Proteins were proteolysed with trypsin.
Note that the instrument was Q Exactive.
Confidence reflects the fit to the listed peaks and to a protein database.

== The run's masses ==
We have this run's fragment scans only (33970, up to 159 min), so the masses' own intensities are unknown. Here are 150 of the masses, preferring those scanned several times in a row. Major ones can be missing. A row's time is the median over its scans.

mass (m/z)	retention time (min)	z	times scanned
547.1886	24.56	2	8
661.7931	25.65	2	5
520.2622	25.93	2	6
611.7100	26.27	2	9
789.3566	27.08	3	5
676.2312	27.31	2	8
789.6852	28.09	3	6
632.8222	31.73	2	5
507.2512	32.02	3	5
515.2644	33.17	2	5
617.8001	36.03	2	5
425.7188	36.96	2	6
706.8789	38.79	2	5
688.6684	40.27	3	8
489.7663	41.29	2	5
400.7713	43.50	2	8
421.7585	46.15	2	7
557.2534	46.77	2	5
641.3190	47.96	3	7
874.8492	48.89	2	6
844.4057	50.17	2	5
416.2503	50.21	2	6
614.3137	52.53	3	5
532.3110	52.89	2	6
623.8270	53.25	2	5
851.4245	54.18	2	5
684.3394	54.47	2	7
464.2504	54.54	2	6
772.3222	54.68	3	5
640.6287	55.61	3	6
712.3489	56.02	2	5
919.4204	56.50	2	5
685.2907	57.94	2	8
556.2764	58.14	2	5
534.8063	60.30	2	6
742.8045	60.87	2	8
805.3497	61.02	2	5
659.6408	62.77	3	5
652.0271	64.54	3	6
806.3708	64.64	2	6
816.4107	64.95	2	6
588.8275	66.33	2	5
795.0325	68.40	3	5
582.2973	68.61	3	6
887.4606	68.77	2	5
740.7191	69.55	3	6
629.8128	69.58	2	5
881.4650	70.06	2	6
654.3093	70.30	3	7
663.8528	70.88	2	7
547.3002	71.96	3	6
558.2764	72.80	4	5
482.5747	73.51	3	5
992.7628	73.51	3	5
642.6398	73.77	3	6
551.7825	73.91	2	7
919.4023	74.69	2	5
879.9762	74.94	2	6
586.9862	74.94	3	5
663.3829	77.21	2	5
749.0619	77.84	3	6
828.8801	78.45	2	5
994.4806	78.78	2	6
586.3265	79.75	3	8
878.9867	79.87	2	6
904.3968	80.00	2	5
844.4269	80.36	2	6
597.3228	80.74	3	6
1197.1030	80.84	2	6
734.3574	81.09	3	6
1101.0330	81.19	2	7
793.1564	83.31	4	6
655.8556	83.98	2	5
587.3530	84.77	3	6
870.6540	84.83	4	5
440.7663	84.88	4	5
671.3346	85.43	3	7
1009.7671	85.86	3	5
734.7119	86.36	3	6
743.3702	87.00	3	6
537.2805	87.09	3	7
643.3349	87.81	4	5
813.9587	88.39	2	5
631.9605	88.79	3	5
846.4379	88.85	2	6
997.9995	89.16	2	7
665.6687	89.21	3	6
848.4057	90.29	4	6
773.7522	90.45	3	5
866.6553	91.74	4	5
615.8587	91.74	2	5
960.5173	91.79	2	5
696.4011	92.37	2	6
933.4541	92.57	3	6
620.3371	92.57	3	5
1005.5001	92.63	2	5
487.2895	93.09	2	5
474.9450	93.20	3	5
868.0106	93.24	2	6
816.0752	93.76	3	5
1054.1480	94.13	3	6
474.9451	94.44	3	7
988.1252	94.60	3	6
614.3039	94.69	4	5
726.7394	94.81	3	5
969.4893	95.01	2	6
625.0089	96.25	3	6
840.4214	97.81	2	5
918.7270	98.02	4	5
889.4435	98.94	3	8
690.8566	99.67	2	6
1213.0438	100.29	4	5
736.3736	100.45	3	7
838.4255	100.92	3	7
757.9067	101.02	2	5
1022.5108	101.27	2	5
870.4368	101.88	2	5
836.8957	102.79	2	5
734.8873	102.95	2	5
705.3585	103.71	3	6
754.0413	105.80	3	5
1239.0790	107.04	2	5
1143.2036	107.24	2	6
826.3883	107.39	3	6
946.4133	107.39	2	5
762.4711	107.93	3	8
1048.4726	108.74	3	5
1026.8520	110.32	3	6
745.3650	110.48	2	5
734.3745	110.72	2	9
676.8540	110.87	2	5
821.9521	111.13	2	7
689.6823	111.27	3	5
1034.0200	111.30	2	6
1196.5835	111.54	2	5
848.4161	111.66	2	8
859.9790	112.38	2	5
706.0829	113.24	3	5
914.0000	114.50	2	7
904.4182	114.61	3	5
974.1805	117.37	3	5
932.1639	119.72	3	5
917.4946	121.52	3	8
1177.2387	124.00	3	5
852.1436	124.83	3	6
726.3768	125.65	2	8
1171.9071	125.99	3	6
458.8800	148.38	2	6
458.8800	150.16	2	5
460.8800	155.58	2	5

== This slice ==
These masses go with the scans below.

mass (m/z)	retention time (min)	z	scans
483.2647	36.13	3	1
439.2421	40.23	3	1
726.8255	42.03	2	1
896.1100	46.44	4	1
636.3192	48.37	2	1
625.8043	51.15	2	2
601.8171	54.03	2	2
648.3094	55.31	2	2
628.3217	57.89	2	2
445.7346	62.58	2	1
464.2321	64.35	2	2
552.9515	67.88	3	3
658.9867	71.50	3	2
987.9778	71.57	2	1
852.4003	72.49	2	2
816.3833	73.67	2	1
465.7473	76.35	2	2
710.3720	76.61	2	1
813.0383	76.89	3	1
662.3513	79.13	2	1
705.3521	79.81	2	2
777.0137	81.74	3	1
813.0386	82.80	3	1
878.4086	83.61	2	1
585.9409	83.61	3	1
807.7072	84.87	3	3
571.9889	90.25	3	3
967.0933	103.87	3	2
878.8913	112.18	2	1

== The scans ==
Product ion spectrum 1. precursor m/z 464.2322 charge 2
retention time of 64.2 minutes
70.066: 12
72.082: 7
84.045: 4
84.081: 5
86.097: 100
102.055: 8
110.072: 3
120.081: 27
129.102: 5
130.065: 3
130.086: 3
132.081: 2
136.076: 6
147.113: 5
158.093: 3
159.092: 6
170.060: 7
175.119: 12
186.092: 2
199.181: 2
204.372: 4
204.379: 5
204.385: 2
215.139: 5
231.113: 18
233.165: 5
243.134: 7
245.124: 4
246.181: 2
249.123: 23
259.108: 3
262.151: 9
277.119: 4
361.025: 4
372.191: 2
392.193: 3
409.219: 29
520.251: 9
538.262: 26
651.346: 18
Peptide: EFLEFSR, confident
Marked peaks: 84.045: immonium E-18 | 86.097: immonium L/I | 102.055: a1 | 120.081: immonium F | 158.093: y1-17 | 175.119: y1 | 215.139: internal-LE-28 | 243.134: internal-LE | 245.124: y2-17 | 249.123: a2 | 259.108: b2-18 | 262.151: y2 | 277.119: b2 | 372.191: b3-18 | 392.193: y3-17 | 409.219: y3 | 520.251: y4-18 | 538.262: y4 | 651.346: y5

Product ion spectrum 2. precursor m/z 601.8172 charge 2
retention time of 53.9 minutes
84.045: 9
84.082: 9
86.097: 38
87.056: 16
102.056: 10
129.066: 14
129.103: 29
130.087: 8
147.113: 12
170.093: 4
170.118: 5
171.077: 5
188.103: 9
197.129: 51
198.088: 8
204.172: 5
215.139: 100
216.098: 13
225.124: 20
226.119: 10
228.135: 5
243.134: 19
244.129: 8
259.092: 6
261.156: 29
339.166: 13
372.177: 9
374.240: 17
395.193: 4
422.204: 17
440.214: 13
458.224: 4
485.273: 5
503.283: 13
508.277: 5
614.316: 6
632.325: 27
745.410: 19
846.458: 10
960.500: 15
Peptide: LETEVQELGGK, probable
Marked peaks: 84.045: immonium E-18 | 84.082: immonium K-17 | 86.097: immonium L/I | 102.056: immonium E | 129.103: y1-18 | 130.087: y1-17 | 147.113: y1 | 215.139: a2 | 225.124: b2-18 | 228.135: internal-VQ | 243.134: b2 | 244.129: y3-17 | 261.156: y3 | 374.240: y4 | 458.224: internal-TEVQ | 485.273: y5-18 | 503.283: y5 | 614.316: y6-17 | 960.500: y9

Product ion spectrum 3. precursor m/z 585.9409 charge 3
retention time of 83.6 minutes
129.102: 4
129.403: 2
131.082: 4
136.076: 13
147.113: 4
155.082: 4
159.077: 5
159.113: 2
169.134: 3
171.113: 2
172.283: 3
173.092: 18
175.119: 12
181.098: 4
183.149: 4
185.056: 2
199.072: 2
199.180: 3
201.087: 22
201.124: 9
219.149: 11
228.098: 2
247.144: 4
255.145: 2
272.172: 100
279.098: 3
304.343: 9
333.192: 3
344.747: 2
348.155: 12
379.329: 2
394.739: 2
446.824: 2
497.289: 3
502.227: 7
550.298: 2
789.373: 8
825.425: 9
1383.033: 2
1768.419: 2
Peptide: AEFVYDIESSLDDPR, probable
Marked peaks: 136.076: immonium Y | 173.092: a2 | 175.119: y1 | 201.087: b2 | 201.124: internal-SL | 219.149: internal-FV-28 | 247.144: internal-FV | 255.145: y2-17 | 272.172: y2 | 279.098: internal-YD | 348.155: b3 | 502.227: y4 | 789.373: y7

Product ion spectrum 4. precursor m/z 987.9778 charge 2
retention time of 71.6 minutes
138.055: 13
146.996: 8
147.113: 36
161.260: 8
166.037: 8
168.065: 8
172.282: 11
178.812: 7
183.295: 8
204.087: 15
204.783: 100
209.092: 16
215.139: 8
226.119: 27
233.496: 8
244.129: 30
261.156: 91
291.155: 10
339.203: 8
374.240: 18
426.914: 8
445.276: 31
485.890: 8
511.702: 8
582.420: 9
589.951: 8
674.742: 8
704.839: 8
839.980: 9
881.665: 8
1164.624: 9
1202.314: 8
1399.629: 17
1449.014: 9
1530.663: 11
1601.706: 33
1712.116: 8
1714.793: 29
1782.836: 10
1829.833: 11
Peptide: ELEDAVDRAEAAEMALNK, probable
Marked peaks: 147.113: y1 | 215.139: a2 | 244.129: y2-17 | 261.156: y2 | 374.240: y3 | 445.276: y4 | 1399.629: b13 | 1530.663: b14 | 1601.706: b15 | 1714.793: b16

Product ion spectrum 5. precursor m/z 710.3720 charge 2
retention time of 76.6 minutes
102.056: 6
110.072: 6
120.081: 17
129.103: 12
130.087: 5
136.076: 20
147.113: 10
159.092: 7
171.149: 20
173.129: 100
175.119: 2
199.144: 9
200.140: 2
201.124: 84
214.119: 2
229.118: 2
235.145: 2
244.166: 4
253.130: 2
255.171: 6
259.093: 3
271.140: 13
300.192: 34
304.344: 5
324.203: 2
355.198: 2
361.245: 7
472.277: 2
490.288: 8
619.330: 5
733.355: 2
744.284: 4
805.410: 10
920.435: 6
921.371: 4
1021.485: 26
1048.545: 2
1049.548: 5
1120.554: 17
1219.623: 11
Peptide: SIVVTN[+0.9840]WEETIK, confident
Marked peaks: 102.056: immonium E | 129.103: y1-18 | 130.087: y1-17 | 147.113: y1 | 159.092: immonium W | 171.149: internal-VV-28 | 173.129: a2 | 199.144: internal-VV | 201.124: b2 | 259.093: internal-EE | 300.192: b3 | 361.245: y3 | 472.277: y4-18 | 490.288: y4 | 619.330: y5 | 805.410: y6 | 920.435: y7 | 1021.485: y8 | 1120.554: y9 | 1219.623: y10

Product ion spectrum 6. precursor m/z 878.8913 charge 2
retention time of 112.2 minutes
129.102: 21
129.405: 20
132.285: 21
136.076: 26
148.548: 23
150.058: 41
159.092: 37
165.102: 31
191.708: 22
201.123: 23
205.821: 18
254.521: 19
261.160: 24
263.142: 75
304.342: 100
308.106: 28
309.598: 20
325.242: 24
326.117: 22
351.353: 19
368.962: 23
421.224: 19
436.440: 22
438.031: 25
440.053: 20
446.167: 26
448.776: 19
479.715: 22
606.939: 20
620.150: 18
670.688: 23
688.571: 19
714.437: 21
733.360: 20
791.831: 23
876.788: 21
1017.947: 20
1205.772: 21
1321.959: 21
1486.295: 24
Peptide: no peptide assigned

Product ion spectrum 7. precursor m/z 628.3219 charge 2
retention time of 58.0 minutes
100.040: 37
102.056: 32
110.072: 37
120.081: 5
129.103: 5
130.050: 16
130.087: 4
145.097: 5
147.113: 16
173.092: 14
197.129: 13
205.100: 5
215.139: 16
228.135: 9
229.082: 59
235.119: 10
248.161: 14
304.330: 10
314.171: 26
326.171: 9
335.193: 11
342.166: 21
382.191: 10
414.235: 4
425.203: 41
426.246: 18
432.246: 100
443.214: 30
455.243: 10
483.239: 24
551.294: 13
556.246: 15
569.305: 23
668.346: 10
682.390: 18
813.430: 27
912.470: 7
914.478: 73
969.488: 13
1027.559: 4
Peptide: [+42.0106]-GEITMLHPSTK, confident
Marked peaks: 100.040: b1 | 102.056: immonium E | 110.072: immonium H | 129.103: y1-18 | 130.087: y1-17 | 147.113: y1 | 197.129: internal-IT-18 | 215.139: internal-IT | 229.082: b2 | 235.119: internal-HP | 248.161: y2 | 314.171: a3 | 335.193: y3 | 342.166: b3 | 382.191: internal-MLH | 414.235: y4-18 | 425.203: b4-18 | 432.246: y4 | 443.214: b4 | 483.239: internal-TMLH | 551.294: y5-18 | 556.246: b5-18 | 569.305: y5 | 682.390: y6 | 813.430: y7 | 914.478: y8 | 1027.559: y9

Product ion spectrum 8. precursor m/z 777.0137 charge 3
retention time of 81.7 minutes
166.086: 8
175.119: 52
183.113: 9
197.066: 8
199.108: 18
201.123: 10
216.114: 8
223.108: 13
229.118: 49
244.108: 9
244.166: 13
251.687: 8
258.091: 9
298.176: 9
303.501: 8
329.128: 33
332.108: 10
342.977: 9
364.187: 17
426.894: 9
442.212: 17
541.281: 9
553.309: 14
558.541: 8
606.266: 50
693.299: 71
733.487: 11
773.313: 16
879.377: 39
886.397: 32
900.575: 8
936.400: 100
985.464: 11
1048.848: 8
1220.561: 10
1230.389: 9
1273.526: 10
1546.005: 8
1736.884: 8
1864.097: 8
Peptide: LDESPC[+57.0215]ALVASSYGWSGNMER, confident
Marked peaks: 175.119: y1 | 201.123: a2 | 216.114: internal-GW-28 | 229.118: b2 | 244.108: internal-GW | 258.091: internal-PC[+57.0215] | 329.128: internal-PC[+57.0215]A | 332.108: internal-DES | 442.212: internal-PC[+57.0215]AL | 541.281: internal-PC[+57.0215]ALV | 606.266: y5 | 693.299: y6 | 773.313: b7 | 879.377: y7 | 886.397: b8 | 936.400: y8 | 985.464: b9 | 1273.526: y11

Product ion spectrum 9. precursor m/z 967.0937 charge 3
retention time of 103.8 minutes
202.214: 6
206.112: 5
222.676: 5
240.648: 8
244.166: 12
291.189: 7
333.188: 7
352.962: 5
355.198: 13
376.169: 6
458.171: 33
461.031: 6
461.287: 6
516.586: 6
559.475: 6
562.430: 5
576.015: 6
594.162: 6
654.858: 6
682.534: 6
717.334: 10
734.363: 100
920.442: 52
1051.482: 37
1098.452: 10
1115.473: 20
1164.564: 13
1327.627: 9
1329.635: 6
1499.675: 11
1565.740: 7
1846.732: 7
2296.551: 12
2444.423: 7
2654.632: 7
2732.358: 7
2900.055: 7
Peptide: QNHTC[+57.0215]IGGDEPGMGDYLMWPWFER at M+3, likely; else QN[+0.9840]HTC[+57.0215]IGGDEPGMGDYLMWPWFER at M+2, unlikely
Marked peaks under the best match: 458.171: internal-PGMGD | 717.334: y5-17 | 734.363: y5 | 920.442: y6 | 1051.482: y7 | 1164.564: y8 | 1327.627: y9 | 1499.675: y11

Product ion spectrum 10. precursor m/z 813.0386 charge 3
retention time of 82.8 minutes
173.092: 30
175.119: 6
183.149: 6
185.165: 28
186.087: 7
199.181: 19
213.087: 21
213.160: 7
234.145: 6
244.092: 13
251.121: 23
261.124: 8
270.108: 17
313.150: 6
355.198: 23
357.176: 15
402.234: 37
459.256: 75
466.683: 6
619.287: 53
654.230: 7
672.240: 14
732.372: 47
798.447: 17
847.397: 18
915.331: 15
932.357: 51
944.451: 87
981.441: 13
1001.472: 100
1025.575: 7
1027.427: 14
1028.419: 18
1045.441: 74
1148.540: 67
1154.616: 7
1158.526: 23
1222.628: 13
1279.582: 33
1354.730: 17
Peptide: QM[+15.9949]HGDSPYLIMFGPDIC[+57.0215]GPGTK, confident
Marked peaks: 213.087: internal-PD | 261.124: internal-PY | 270.108: internal-GPD | 313.150: internal-GPGT | 402.234: y4 | 459.256: y5 | 466.683: b8^2 | 619.287: y6 | 654.230: b6-18 | 672.240: b6 | 732.372: y7 | 847.397: y8 | 915.331: b8-17 | 932.357: b8 | 944.451: y9 | 981.441: b9-64 | 1001.472: y10 | 1027.427: b9-18 | 1028.419: b9-17 | 1045.441: b9 | 1148.540: y11 | 1158.526: b10 | 1279.582: y12

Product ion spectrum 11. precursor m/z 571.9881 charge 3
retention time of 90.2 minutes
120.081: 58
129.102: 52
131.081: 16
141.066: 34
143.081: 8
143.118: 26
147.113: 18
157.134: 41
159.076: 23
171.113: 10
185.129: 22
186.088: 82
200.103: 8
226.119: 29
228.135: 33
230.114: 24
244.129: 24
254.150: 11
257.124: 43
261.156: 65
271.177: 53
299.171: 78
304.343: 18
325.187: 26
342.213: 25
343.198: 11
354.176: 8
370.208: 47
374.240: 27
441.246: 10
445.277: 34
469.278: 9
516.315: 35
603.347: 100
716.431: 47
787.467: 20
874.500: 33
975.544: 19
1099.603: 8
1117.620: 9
Peptide: GGAIAVQAATSALSAALNK, confident
Marked peaks: 129.102: y1-18 | 131.081: y2^2 | 141.066: internal-SA-18 | 143.081: internal-AA | 143.118: internal-AV-28 | 147.113: y1 | 157.134: internal-AI-28 | 159.076: internal-SA | 171.113: internal-AV | 185.129: internal-AI | 186.088: b3 | 200.103: internal-QA | 228.135: internal-VQ | 230.114: internal-SAA | 244.129: y2-17 | 261.156: y2 | 271.177: a4 | 299.171: b4 | 342.213: a5 | 343.198: internal-ALSA | 370.208: b5 | 374.240: y3 | 445.277: y4 | 469.278: b6 | 516.315: y5 | 603.347: y6 | 716.431: y7 | 787.467: y8 | 874.500: y9 | 975.544: y10 | 1099.603: y12-18 | 1117.620: y12

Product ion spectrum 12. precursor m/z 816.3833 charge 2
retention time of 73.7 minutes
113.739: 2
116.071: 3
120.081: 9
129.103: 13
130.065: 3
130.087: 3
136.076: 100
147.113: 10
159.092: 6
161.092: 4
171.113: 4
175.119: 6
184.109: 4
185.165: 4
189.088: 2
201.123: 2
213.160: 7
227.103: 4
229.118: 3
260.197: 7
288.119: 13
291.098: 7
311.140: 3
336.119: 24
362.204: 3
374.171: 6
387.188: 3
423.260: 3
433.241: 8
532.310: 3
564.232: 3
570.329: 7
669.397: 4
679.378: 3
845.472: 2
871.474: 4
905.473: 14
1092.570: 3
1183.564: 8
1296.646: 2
Peptide: DGYIDYPEFVASQK, confident
Marked peaks: 120.081: immonium F | 129.103: y1-18 | 130.087: y1-17 | 136.076: immonium Y | 147.113: y1 | 171.113: internal-VA | 201.123: internal-ID-28 | 227.103: internal-PE | 229.118: internal-ID | 336.119: b3 | 362.204: y3 | 374.171: internal-PEF | 433.241: y4 | 532.310: y5 | 564.232: b5 | 679.378: y6 | 905.473: y8 | 1183.564: y10 | 1296.646: y11
Further peaks fit a co-eluting peptide: TSTDNNEAMVFYLK (2+, m/z 816.88): 189.088: b2 | 260.197: y2 | 423.260: y3 | 570.329: y4 | 669.397: y5 | 871.474: y7

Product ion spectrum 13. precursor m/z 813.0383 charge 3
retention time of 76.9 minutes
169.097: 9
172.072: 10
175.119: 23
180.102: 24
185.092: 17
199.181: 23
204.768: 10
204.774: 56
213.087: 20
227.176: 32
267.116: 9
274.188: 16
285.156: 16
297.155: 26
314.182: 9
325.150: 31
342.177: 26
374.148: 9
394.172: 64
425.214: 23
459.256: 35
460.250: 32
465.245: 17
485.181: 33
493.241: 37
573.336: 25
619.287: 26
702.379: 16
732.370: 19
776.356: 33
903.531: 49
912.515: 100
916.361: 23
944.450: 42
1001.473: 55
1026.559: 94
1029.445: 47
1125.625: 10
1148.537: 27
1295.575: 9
Same precursor as scan 10, but 6 min earlier. A modification may sit on another residue here, which would move the fragments between the two sites. Recurring here: scan 10's y5, y6, y7, y9, y10 and y11.
Peptide: QMHGDSPYLIM[+15.9949]FGPDIC[+57.0215]GPGTK, probable
Marked peaks: 459.256: y5 | 619.287: y6 | 732.370: y7 | 916.361: b8 | 944.450: y9 | 1001.473: y10 | 1029.445: b9 | 1148.537: y11 | 1295.575: y12

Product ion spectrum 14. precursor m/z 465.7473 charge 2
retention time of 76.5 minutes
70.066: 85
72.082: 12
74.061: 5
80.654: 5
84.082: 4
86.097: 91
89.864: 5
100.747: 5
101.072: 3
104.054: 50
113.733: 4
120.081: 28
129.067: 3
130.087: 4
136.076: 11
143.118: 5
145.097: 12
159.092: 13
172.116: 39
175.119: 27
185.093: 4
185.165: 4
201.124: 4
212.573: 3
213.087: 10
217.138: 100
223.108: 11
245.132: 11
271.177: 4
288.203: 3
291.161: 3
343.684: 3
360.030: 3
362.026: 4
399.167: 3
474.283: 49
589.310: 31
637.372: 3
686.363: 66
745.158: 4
Peptide: MLPDWLR, confident
Marked peaks: 70.066: immonium P | 86.097: immonium L/I | 104.054: immonium M | 159.092: immonium W | 175.119: y1 | 185.093: internal-PD-28 | 213.087: internal-PD | 217.138: a2 | 245.132: b2 | 271.177: y2-17 | 288.203: y2 | 343.684: y5^2 | 399.167: internal-PDW | 474.283: y3 | 589.310: y4 | 686.363: y5

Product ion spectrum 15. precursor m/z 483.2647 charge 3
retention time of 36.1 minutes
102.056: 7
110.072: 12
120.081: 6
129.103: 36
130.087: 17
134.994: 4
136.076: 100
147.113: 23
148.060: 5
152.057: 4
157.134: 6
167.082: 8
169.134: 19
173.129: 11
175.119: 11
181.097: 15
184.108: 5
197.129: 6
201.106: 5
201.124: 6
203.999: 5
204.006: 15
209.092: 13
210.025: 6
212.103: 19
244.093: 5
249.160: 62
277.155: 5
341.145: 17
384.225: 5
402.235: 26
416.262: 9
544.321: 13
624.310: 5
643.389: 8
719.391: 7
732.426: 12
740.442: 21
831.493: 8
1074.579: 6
Peptide: YIPNEVTTKPSAK, confident
Marked peaks: 102.056: immonium E | 129.103: y1-18 | 130.087: y1-17 | 136.076: immonium Y | 147.113: y1 | 184.108: internal-PN-28 | 201.124: y2-17 | 212.103: internal-PN | 244.093: internal-NE | 249.160: a2 | 277.155: b2 | 341.145: internal-PNE | 384.225: y4-18 | 402.235: y4 | 732.426: y7 | 831.493: y8 | 1074.579: y10

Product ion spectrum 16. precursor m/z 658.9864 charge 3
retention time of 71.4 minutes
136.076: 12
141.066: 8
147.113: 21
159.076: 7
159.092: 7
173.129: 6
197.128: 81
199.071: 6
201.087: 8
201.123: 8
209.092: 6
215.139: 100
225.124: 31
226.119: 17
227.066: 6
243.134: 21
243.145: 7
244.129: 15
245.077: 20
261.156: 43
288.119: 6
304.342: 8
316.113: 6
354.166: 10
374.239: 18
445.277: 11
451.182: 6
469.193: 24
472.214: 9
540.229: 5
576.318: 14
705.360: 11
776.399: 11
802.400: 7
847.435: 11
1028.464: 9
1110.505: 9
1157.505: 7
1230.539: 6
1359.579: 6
Same neutral mass as scan 4, in a different charge state and at about the same time. Recurring here: that scan's y1, y2, y3 and y4.
Peptide: ELEDAVDRAEAAEMALNK, confident
Marked peaks: 147.113: y1 | 201.087: internal-AE | 215.139: a2 | 225.124: b2-18 | 227.066: internal-ED-18 | 243.134: b2 | 243.145: y2-18 | 244.129: y2-17 | 245.077: internal-ED | 261.156: y2 | 316.113: internal-EDA | 354.166: b3-18 | 374.239: y3 | 445.277: y4 | 469.193: b4-18 | 472.214: internal-DRAE | 540.229: b5-18 | 576.318: y5 | 705.360: y6 | 776.399: y7 | 847.435: y8 | 1110.505: b10-18

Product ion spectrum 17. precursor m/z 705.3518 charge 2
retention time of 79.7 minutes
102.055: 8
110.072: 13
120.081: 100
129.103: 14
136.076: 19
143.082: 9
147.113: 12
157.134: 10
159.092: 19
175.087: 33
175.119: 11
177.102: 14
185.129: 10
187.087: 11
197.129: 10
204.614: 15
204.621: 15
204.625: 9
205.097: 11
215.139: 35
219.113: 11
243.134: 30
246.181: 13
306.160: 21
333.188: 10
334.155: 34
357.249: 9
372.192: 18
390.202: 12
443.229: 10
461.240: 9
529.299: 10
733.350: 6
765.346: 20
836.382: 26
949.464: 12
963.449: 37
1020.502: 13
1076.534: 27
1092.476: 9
Peptide: ELFALAGSMEDVK, confident
Marked peaks: 102.055: a1 | 120.081: immonium F | 129.103: y1-18 | 147.113: y1 | 157.134: internal-AL-28 | 185.129: internal-AL | 215.139: a2 | 219.113: internal-FA | 243.134: b2 | 246.181: y2 | 372.192: b3-18 | 390.202: b3 | 443.229: b4-18 | 461.240: b4 | 765.346: y7 | 836.382: y8 | 949.464: y9 | 1020.502: y10

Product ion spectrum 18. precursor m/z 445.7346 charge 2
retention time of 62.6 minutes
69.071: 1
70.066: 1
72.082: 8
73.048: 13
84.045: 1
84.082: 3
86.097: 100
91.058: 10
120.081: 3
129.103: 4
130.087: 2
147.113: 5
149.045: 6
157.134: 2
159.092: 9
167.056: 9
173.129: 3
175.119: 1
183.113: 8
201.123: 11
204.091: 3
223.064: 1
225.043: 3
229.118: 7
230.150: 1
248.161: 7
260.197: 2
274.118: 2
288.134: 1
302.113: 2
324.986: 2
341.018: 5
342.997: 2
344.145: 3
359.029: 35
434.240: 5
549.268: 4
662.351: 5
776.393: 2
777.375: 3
Peptide: LDIDWTK, probable
Marked peaks: 84.082: immonium K-17 | 86.097: immonium L/I | 129.103: y1-18 | 130.087: y1-17 | 147.113: y1 | 159.092: immonium W | 201.123: a2 | 229.118: b2 | 230.150: y2-18 | 248.161: y2 | 274.118: internal-DW-28 | 288.134: internal-WT | 302.113: internal-DW | 344.145: internal-DID | 434.240: y3 | 549.268: y4 | 662.351: y5 | 777.375: y6

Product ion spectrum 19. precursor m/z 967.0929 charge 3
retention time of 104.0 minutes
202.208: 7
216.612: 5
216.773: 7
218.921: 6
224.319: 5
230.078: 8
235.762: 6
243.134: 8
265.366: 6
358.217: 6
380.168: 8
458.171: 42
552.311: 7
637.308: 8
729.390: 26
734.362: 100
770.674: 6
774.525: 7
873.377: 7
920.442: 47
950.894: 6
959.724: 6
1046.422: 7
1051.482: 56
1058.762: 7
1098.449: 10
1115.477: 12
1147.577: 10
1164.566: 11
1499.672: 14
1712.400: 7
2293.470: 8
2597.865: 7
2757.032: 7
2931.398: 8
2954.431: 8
Peptide: QNHTC[+57.0215]IGGDEPGMGDYLMWPWFER at M+3, probable
Marked peaks: 230.078: internal-GGD | 380.168: b3 | 458.171: internal-PGMGD | 637.308: y4 | 734.362: y5 | 920.442: y6 | 1051.482: y7 | 1164.566: y8 | 1499.672: y11

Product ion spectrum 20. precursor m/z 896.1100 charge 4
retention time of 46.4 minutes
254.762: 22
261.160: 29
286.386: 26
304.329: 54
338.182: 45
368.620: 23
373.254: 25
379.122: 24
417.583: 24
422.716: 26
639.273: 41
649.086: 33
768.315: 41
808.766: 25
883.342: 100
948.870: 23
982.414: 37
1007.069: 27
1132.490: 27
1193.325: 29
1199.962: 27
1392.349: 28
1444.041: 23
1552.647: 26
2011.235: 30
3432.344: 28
Peptide: LC[+57.0215]ENRDEC[+57.0215]ASNTHSC[+57.0215]DTSISTC[+57.0215]VDEEGDYR at M+1, possible
Marked peaks: 338.182: y2 | 639.273: y5 | 768.315: y6 | 883.342: y7 | 982.414: y8

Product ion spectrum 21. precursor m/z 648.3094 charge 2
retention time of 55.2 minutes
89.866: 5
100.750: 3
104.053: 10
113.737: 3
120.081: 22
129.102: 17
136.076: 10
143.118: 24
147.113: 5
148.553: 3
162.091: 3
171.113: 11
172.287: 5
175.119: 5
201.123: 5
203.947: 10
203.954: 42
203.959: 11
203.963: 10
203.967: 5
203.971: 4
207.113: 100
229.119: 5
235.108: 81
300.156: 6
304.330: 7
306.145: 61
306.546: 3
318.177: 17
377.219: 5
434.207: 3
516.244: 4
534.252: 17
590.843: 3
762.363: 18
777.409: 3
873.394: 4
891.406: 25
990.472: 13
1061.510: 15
Peptide: no confident match

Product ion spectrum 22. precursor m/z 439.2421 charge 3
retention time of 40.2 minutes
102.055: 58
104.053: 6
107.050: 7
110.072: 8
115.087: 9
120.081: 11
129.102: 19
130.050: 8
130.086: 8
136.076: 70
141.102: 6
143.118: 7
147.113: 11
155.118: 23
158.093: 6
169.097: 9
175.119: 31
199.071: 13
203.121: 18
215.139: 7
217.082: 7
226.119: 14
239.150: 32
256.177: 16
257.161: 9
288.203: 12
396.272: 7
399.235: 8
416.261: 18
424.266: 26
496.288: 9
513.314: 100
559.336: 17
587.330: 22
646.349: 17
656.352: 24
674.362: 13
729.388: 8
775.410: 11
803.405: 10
Peptide: VRPAYSEPQLR, confident
Marked peaks: 102.055: immonium E | 120.081: b2-17^2 | 136.076: immonium Y | 141.102: internal-PA-28 | 158.093: y1-17 | 169.097: internal-PA | 175.119: y1 | 199.071: internal-SE-18 | 217.082: internal-SE | 226.119: internal-PQ | 239.150: b2-17 | 256.177: b2 | 257.161: y4^2 | 288.203: y2 | 396.272: a4 | 399.235: y3-17 | 416.261: y3 | 424.266: b4 | 496.288: y4-17 | 513.314: y4 | 559.336: a5 | 587.330: b5 | 656.352: b6-18 | 674.362: b6 | 729.388: y6 | 775.410: a7 | 803.405: b7

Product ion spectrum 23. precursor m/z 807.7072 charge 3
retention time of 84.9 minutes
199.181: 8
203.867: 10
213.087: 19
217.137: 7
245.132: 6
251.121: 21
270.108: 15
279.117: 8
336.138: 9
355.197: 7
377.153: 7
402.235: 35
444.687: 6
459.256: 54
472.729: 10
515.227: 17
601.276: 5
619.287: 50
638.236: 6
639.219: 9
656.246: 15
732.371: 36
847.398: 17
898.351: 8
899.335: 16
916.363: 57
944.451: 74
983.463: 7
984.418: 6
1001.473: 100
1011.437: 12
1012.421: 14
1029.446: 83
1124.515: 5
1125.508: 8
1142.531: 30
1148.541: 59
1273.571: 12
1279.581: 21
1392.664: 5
Against scan 13, this peptide measures about 15.99 Da lighter. The peaks in common include scan 13's b8, b9, y5, y6, y7, y9, y10 and y11. Moved by the same mass: that scan's y12 to 1279.581.
Peptide: QMHGDSPYLIMFGPDIC[+57.0215]GPGTK, confident
Marked peaks: 213.087: internal-PD | 217.137: internal-IM-28 | 245.132: internal-IM | 251.121: internal-MF-28 | 270.108: internal-GPD | 279.117: internal-MF | 336.138: internal-MFG | 377.153: b7^2 | 402.235: y4 | 459.256: y5 | 472.729: y9^2 | 515.227: b9^2 | 601.276: y6-18 | 619.287: y6 | 638.236: b6-18 | 639.219: b6-17 | 656.246: b6 | 732.371: y7 | 847.398: y8 | 898.351: b8-18 | 899.335: b8-17 | 916.363: b8 | 944.451: y9 | 983.463: y10-18 | 1001.473: y10 | 1011.437: b9-18 | 1012.421: b9-17 | 1029.446: b9 | 1124.515: b10-18 | 1125.508: b10-17 | 1142.531: b10 | 1148.541: y11 | 1273.571: b11 | 1279.581: y12 | 1392.664: y13

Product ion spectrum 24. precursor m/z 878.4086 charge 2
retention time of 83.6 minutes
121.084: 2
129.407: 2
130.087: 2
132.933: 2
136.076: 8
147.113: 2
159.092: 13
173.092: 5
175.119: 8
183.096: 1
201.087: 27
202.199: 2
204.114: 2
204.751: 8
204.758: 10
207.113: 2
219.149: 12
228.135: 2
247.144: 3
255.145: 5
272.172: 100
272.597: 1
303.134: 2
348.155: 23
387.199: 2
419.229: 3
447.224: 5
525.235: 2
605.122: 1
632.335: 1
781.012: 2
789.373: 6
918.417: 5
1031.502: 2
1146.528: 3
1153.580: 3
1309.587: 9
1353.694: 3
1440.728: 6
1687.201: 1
Same neutral mass as scan 3, in a different charge state and at about the same time. Recurring here: that scan's b2, b3, y1, y2 and y7.
Peptide: AEFVYDIESSLDDPR, confident
Marked peaks: 136.076: immonium Y | 173.092: a2 | 175.119: y1 | 201.087: b2 | 219.149: internal-FV-28 | 247.144: internal-FV | 255.145: y2-17 | 272.172: y2 | 348.155: b3 | 387.199: y3 | 419.229: a4 | 447.224: b4 | 525.235: internal-FVYD | 789.373: y7 | 918.417: y8 | 1031.502: y9 | 1146.528: y10 | 1309.587: y11

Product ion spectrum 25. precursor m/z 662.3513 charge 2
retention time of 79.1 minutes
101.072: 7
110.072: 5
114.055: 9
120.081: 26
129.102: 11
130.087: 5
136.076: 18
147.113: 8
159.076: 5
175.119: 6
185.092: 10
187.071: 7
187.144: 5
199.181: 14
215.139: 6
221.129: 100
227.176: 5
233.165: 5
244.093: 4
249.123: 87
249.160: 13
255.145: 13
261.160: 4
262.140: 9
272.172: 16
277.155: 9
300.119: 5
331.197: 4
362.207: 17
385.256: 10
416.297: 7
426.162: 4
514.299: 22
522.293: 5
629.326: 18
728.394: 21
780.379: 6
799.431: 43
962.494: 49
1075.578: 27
Peptide: TFLYAVDELPR, confident
Marked peaks: 120.081: immonium F | 136.076: immonium Y | 175.119: y1 | 221.129: a2 | 233.165: internal-FL-28 | 249.123: b2 | 249.160: internal-LY-28 | 255.145: y2-17 | 261.160: internal-FL | 272.172: y2 | 277.155: internal-LY | 362.207: b3 | 385.256: y3 | 514.299: y4 | 629.326: y5 | 728.394: y6 | 799.431: y7 | 962.494: y8 | 1075.578: y9

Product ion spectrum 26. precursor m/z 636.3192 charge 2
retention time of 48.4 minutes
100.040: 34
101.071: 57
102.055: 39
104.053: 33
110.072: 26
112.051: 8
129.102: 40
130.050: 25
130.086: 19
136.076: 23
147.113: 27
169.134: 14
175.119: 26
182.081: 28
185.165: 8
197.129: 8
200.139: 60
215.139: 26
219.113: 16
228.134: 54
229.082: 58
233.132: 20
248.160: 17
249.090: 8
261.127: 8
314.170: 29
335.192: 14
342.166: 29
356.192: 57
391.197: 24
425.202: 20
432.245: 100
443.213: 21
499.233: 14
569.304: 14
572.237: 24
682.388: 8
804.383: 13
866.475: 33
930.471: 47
Compared with scan 7, this peptide measures about 15.99 Da heavier. Recurring here: that scan's b3, b4, y1, y2, y3, y4, y5 and y6. Moved by the same mass: scan 7's y8 to 930.471.
Peptide: [+42.0106]-GEITM[+15.9949]LHPSTK, confident
Marked peaks: 100.040: b1 | 102.055: immonium E | 104.053: immonium M | 110.072: immonium H | 129.102: y1-18 | 130.086: y1-17 | 147.113: y1 | 197.129: internal-IT-18 | 215.139: internal-IT | 229.082: b2 | 233.132: internal-M[+15.9949]L-28 | 248.160: y2 | 249.090: internal-TM[+15.9949] | 261.127: internal-M[+15.9949]L | 314.170: a3 | 335.192: y3 | 342.166: b3 | 425.202: b4-18 | 432.245: y4 | 443.213: b4 | 499.233: internal-TM[+15.9949]LH | 569.304: y5 | 572.237: b5-18 | 682.388: y6 | 866.475: y8-64 | 930.471: y8

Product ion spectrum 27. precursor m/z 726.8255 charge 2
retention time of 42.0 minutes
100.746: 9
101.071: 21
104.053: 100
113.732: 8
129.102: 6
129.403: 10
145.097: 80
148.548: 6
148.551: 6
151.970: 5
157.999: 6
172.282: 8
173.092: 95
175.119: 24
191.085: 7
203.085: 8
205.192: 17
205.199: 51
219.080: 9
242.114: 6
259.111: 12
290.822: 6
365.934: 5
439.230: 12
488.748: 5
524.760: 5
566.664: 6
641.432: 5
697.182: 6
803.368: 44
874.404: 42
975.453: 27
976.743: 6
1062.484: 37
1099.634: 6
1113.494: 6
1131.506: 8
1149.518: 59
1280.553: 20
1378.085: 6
Peptide: TAMSSTASNYYTR, confident
Marked peaks: 104.053: immonium M | 145.097: a2 | 173.092: b2 | 175.119: y1 | 191.085: internal-MS-28 | 203.085: internal-AM | 219.080: internal-MS | 439.230: y3 | 803.368: y6 | 874.404: y7 | 975.453: y8 | 1062.484: y9 | 1131.506: y10-18 | 1149.518: y10 | 1280.553: y11

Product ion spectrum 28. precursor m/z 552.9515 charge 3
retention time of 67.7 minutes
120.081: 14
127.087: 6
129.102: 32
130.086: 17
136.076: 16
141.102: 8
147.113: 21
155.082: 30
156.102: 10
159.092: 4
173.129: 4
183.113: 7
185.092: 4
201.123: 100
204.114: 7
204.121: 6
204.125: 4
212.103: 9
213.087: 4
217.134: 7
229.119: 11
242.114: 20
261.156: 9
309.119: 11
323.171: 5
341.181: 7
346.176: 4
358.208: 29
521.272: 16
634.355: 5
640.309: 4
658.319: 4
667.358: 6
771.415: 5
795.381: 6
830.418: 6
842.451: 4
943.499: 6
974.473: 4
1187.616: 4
Peptide: DIPGSPFTAHIYPNK, confident
Marked peaks: 120.081: immonium F | 127.087: internal-PG-28 | 129.102: y1-18 | 130.086: y1-17 | 136.076: immonium Y | 147.113: y1 | 155.082: internal-PG | 185.092: internal-SP | 201.123: a2 | 212.103: internal-PN | 229.119: b2 | 242.114: internal-PGS | 261.156: y2 | 341.181: y3-17 | 346.176: internal-PFT | 358.208: y3 | 521.272: y4 | 634.355: y5 | 667.358: internal-PFTAHI | 771.415: y6 | 842.451: y7 | 943.499: y8 | 1187.616: y10

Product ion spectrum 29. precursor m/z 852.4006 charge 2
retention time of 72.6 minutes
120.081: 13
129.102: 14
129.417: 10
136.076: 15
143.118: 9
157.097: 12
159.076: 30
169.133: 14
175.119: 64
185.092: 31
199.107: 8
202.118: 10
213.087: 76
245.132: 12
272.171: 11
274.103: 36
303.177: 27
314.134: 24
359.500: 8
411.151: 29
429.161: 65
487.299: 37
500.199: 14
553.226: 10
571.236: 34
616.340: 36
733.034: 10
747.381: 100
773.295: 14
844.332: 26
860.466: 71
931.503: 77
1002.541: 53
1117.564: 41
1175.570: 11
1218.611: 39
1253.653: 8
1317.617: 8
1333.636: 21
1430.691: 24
Peptide: TGDPDTDAAIMEAIQR, confident
Marked peaks: 159.076: b2 | 175.119: y1 | 185.092: internal-DP-28 | 213.087: internal-DP | 245.132: internal-IM | 274.103: b3 | 303.177: y2 | 314.134: internal-PDT | 429.161: internal-DPDT | 487.299: y4 | 500.199: internal-PDTDA | 571.236: internal-PDTDAA | 616.340: y5 | 747.381: y6 | 773.295: b8 | 844.332: b9 | 860.466: y7 | 931.503: y8 | 1002.541: y9 | 1117.564: y10 | 1218.611: y11 | 1333.636: y12 | 1430.691: y13

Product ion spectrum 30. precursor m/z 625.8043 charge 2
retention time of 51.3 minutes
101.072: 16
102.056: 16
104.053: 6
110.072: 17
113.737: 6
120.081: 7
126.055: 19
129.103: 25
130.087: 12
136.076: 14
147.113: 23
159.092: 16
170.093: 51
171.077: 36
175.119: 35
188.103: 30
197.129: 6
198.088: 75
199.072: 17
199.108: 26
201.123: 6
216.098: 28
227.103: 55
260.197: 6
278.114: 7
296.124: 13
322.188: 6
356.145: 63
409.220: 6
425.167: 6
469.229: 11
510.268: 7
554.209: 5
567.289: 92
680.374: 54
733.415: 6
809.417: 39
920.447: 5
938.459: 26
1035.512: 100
Peptide: QSPEEIGTSFR, confident
Marked peaks: 101.072: a1 | 102.056: immonium E | 120.081: immonium F | 175.119: y1 | 188.103: a2 | 198.088: b2-18 | 199.072: b2-17 | 199.108: internal-PE-28 | 216.098: b2 | 227.103: internal-PE | 296.124: b3-17 | 322.188: y2 | 356.145: internal-PEE | 409.220: y3 | 425.167: b4-17 | 469.229: internal-PEEI | 510.268: y4 | 554.209: b5-17 | 567.289: y5 | 680.374: y6 | 809.417: y7 | 920.447: y8-18 | 938.459: y8 | 1035.512: y9

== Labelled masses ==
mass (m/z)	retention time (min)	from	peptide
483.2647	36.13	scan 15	YIPNEVTTKPSAK
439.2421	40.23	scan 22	VRPAYSEPQLR
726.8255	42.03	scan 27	TAMSSTASNYYTR
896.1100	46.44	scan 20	LC[+57.0215]ENRDEC[+57.0215]ASNTHSC[+57.0215]DTSISTC[+57.0215]VDEEGDYR at M+1 (uncertain)
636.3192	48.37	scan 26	[+42.0106]-GEITM[+15.9949]LHPSTK
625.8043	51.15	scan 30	QSPEEIGTSFR
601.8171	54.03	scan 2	LETEVQELGGK
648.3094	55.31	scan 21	unassigned
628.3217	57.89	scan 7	[+42.0106]-GEITMLHPSTK
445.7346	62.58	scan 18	LDIDWTK
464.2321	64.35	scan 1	EFLEFSR
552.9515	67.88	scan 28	DIPGSPFTAHIYPNK
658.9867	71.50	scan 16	ELEDAVDRAEAAEMALNK
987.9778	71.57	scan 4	ELEDAVDRAEAAEMALNK
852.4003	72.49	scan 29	TGDPDTDAAIMEAIQR
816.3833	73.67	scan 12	DGYIDYPEFVASQK
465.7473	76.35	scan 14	MLPDWLR
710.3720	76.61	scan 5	SIVVTN[+0.9840]WEETIK
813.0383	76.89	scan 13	QMHGDSPYLIM[+15.9949]FGPDIC[+57.0215]GPGTK
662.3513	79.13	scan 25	TFLYAVDELPR
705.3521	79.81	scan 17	ELFALAGSMEDVK
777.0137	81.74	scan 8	LDESPC[+57.0215]ALVASSYGWSGNMER
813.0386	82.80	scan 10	QM[+15.9949]HGDSPYLIMFGPDIC[+57.0215]GPGTK
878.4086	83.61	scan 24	AEFVYDIESSLDDPR
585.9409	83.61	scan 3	AEFVYDIESSLDDPR
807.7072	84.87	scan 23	QMHGDSPYLIMFGPDIC[+57.0215]GPGTK
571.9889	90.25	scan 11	GGAIAVQAATSALSAALNK
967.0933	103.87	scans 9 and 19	QNHTC[+57.0215]IGGDEPGMGDYLMWPWFER at M+3
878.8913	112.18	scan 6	unassigned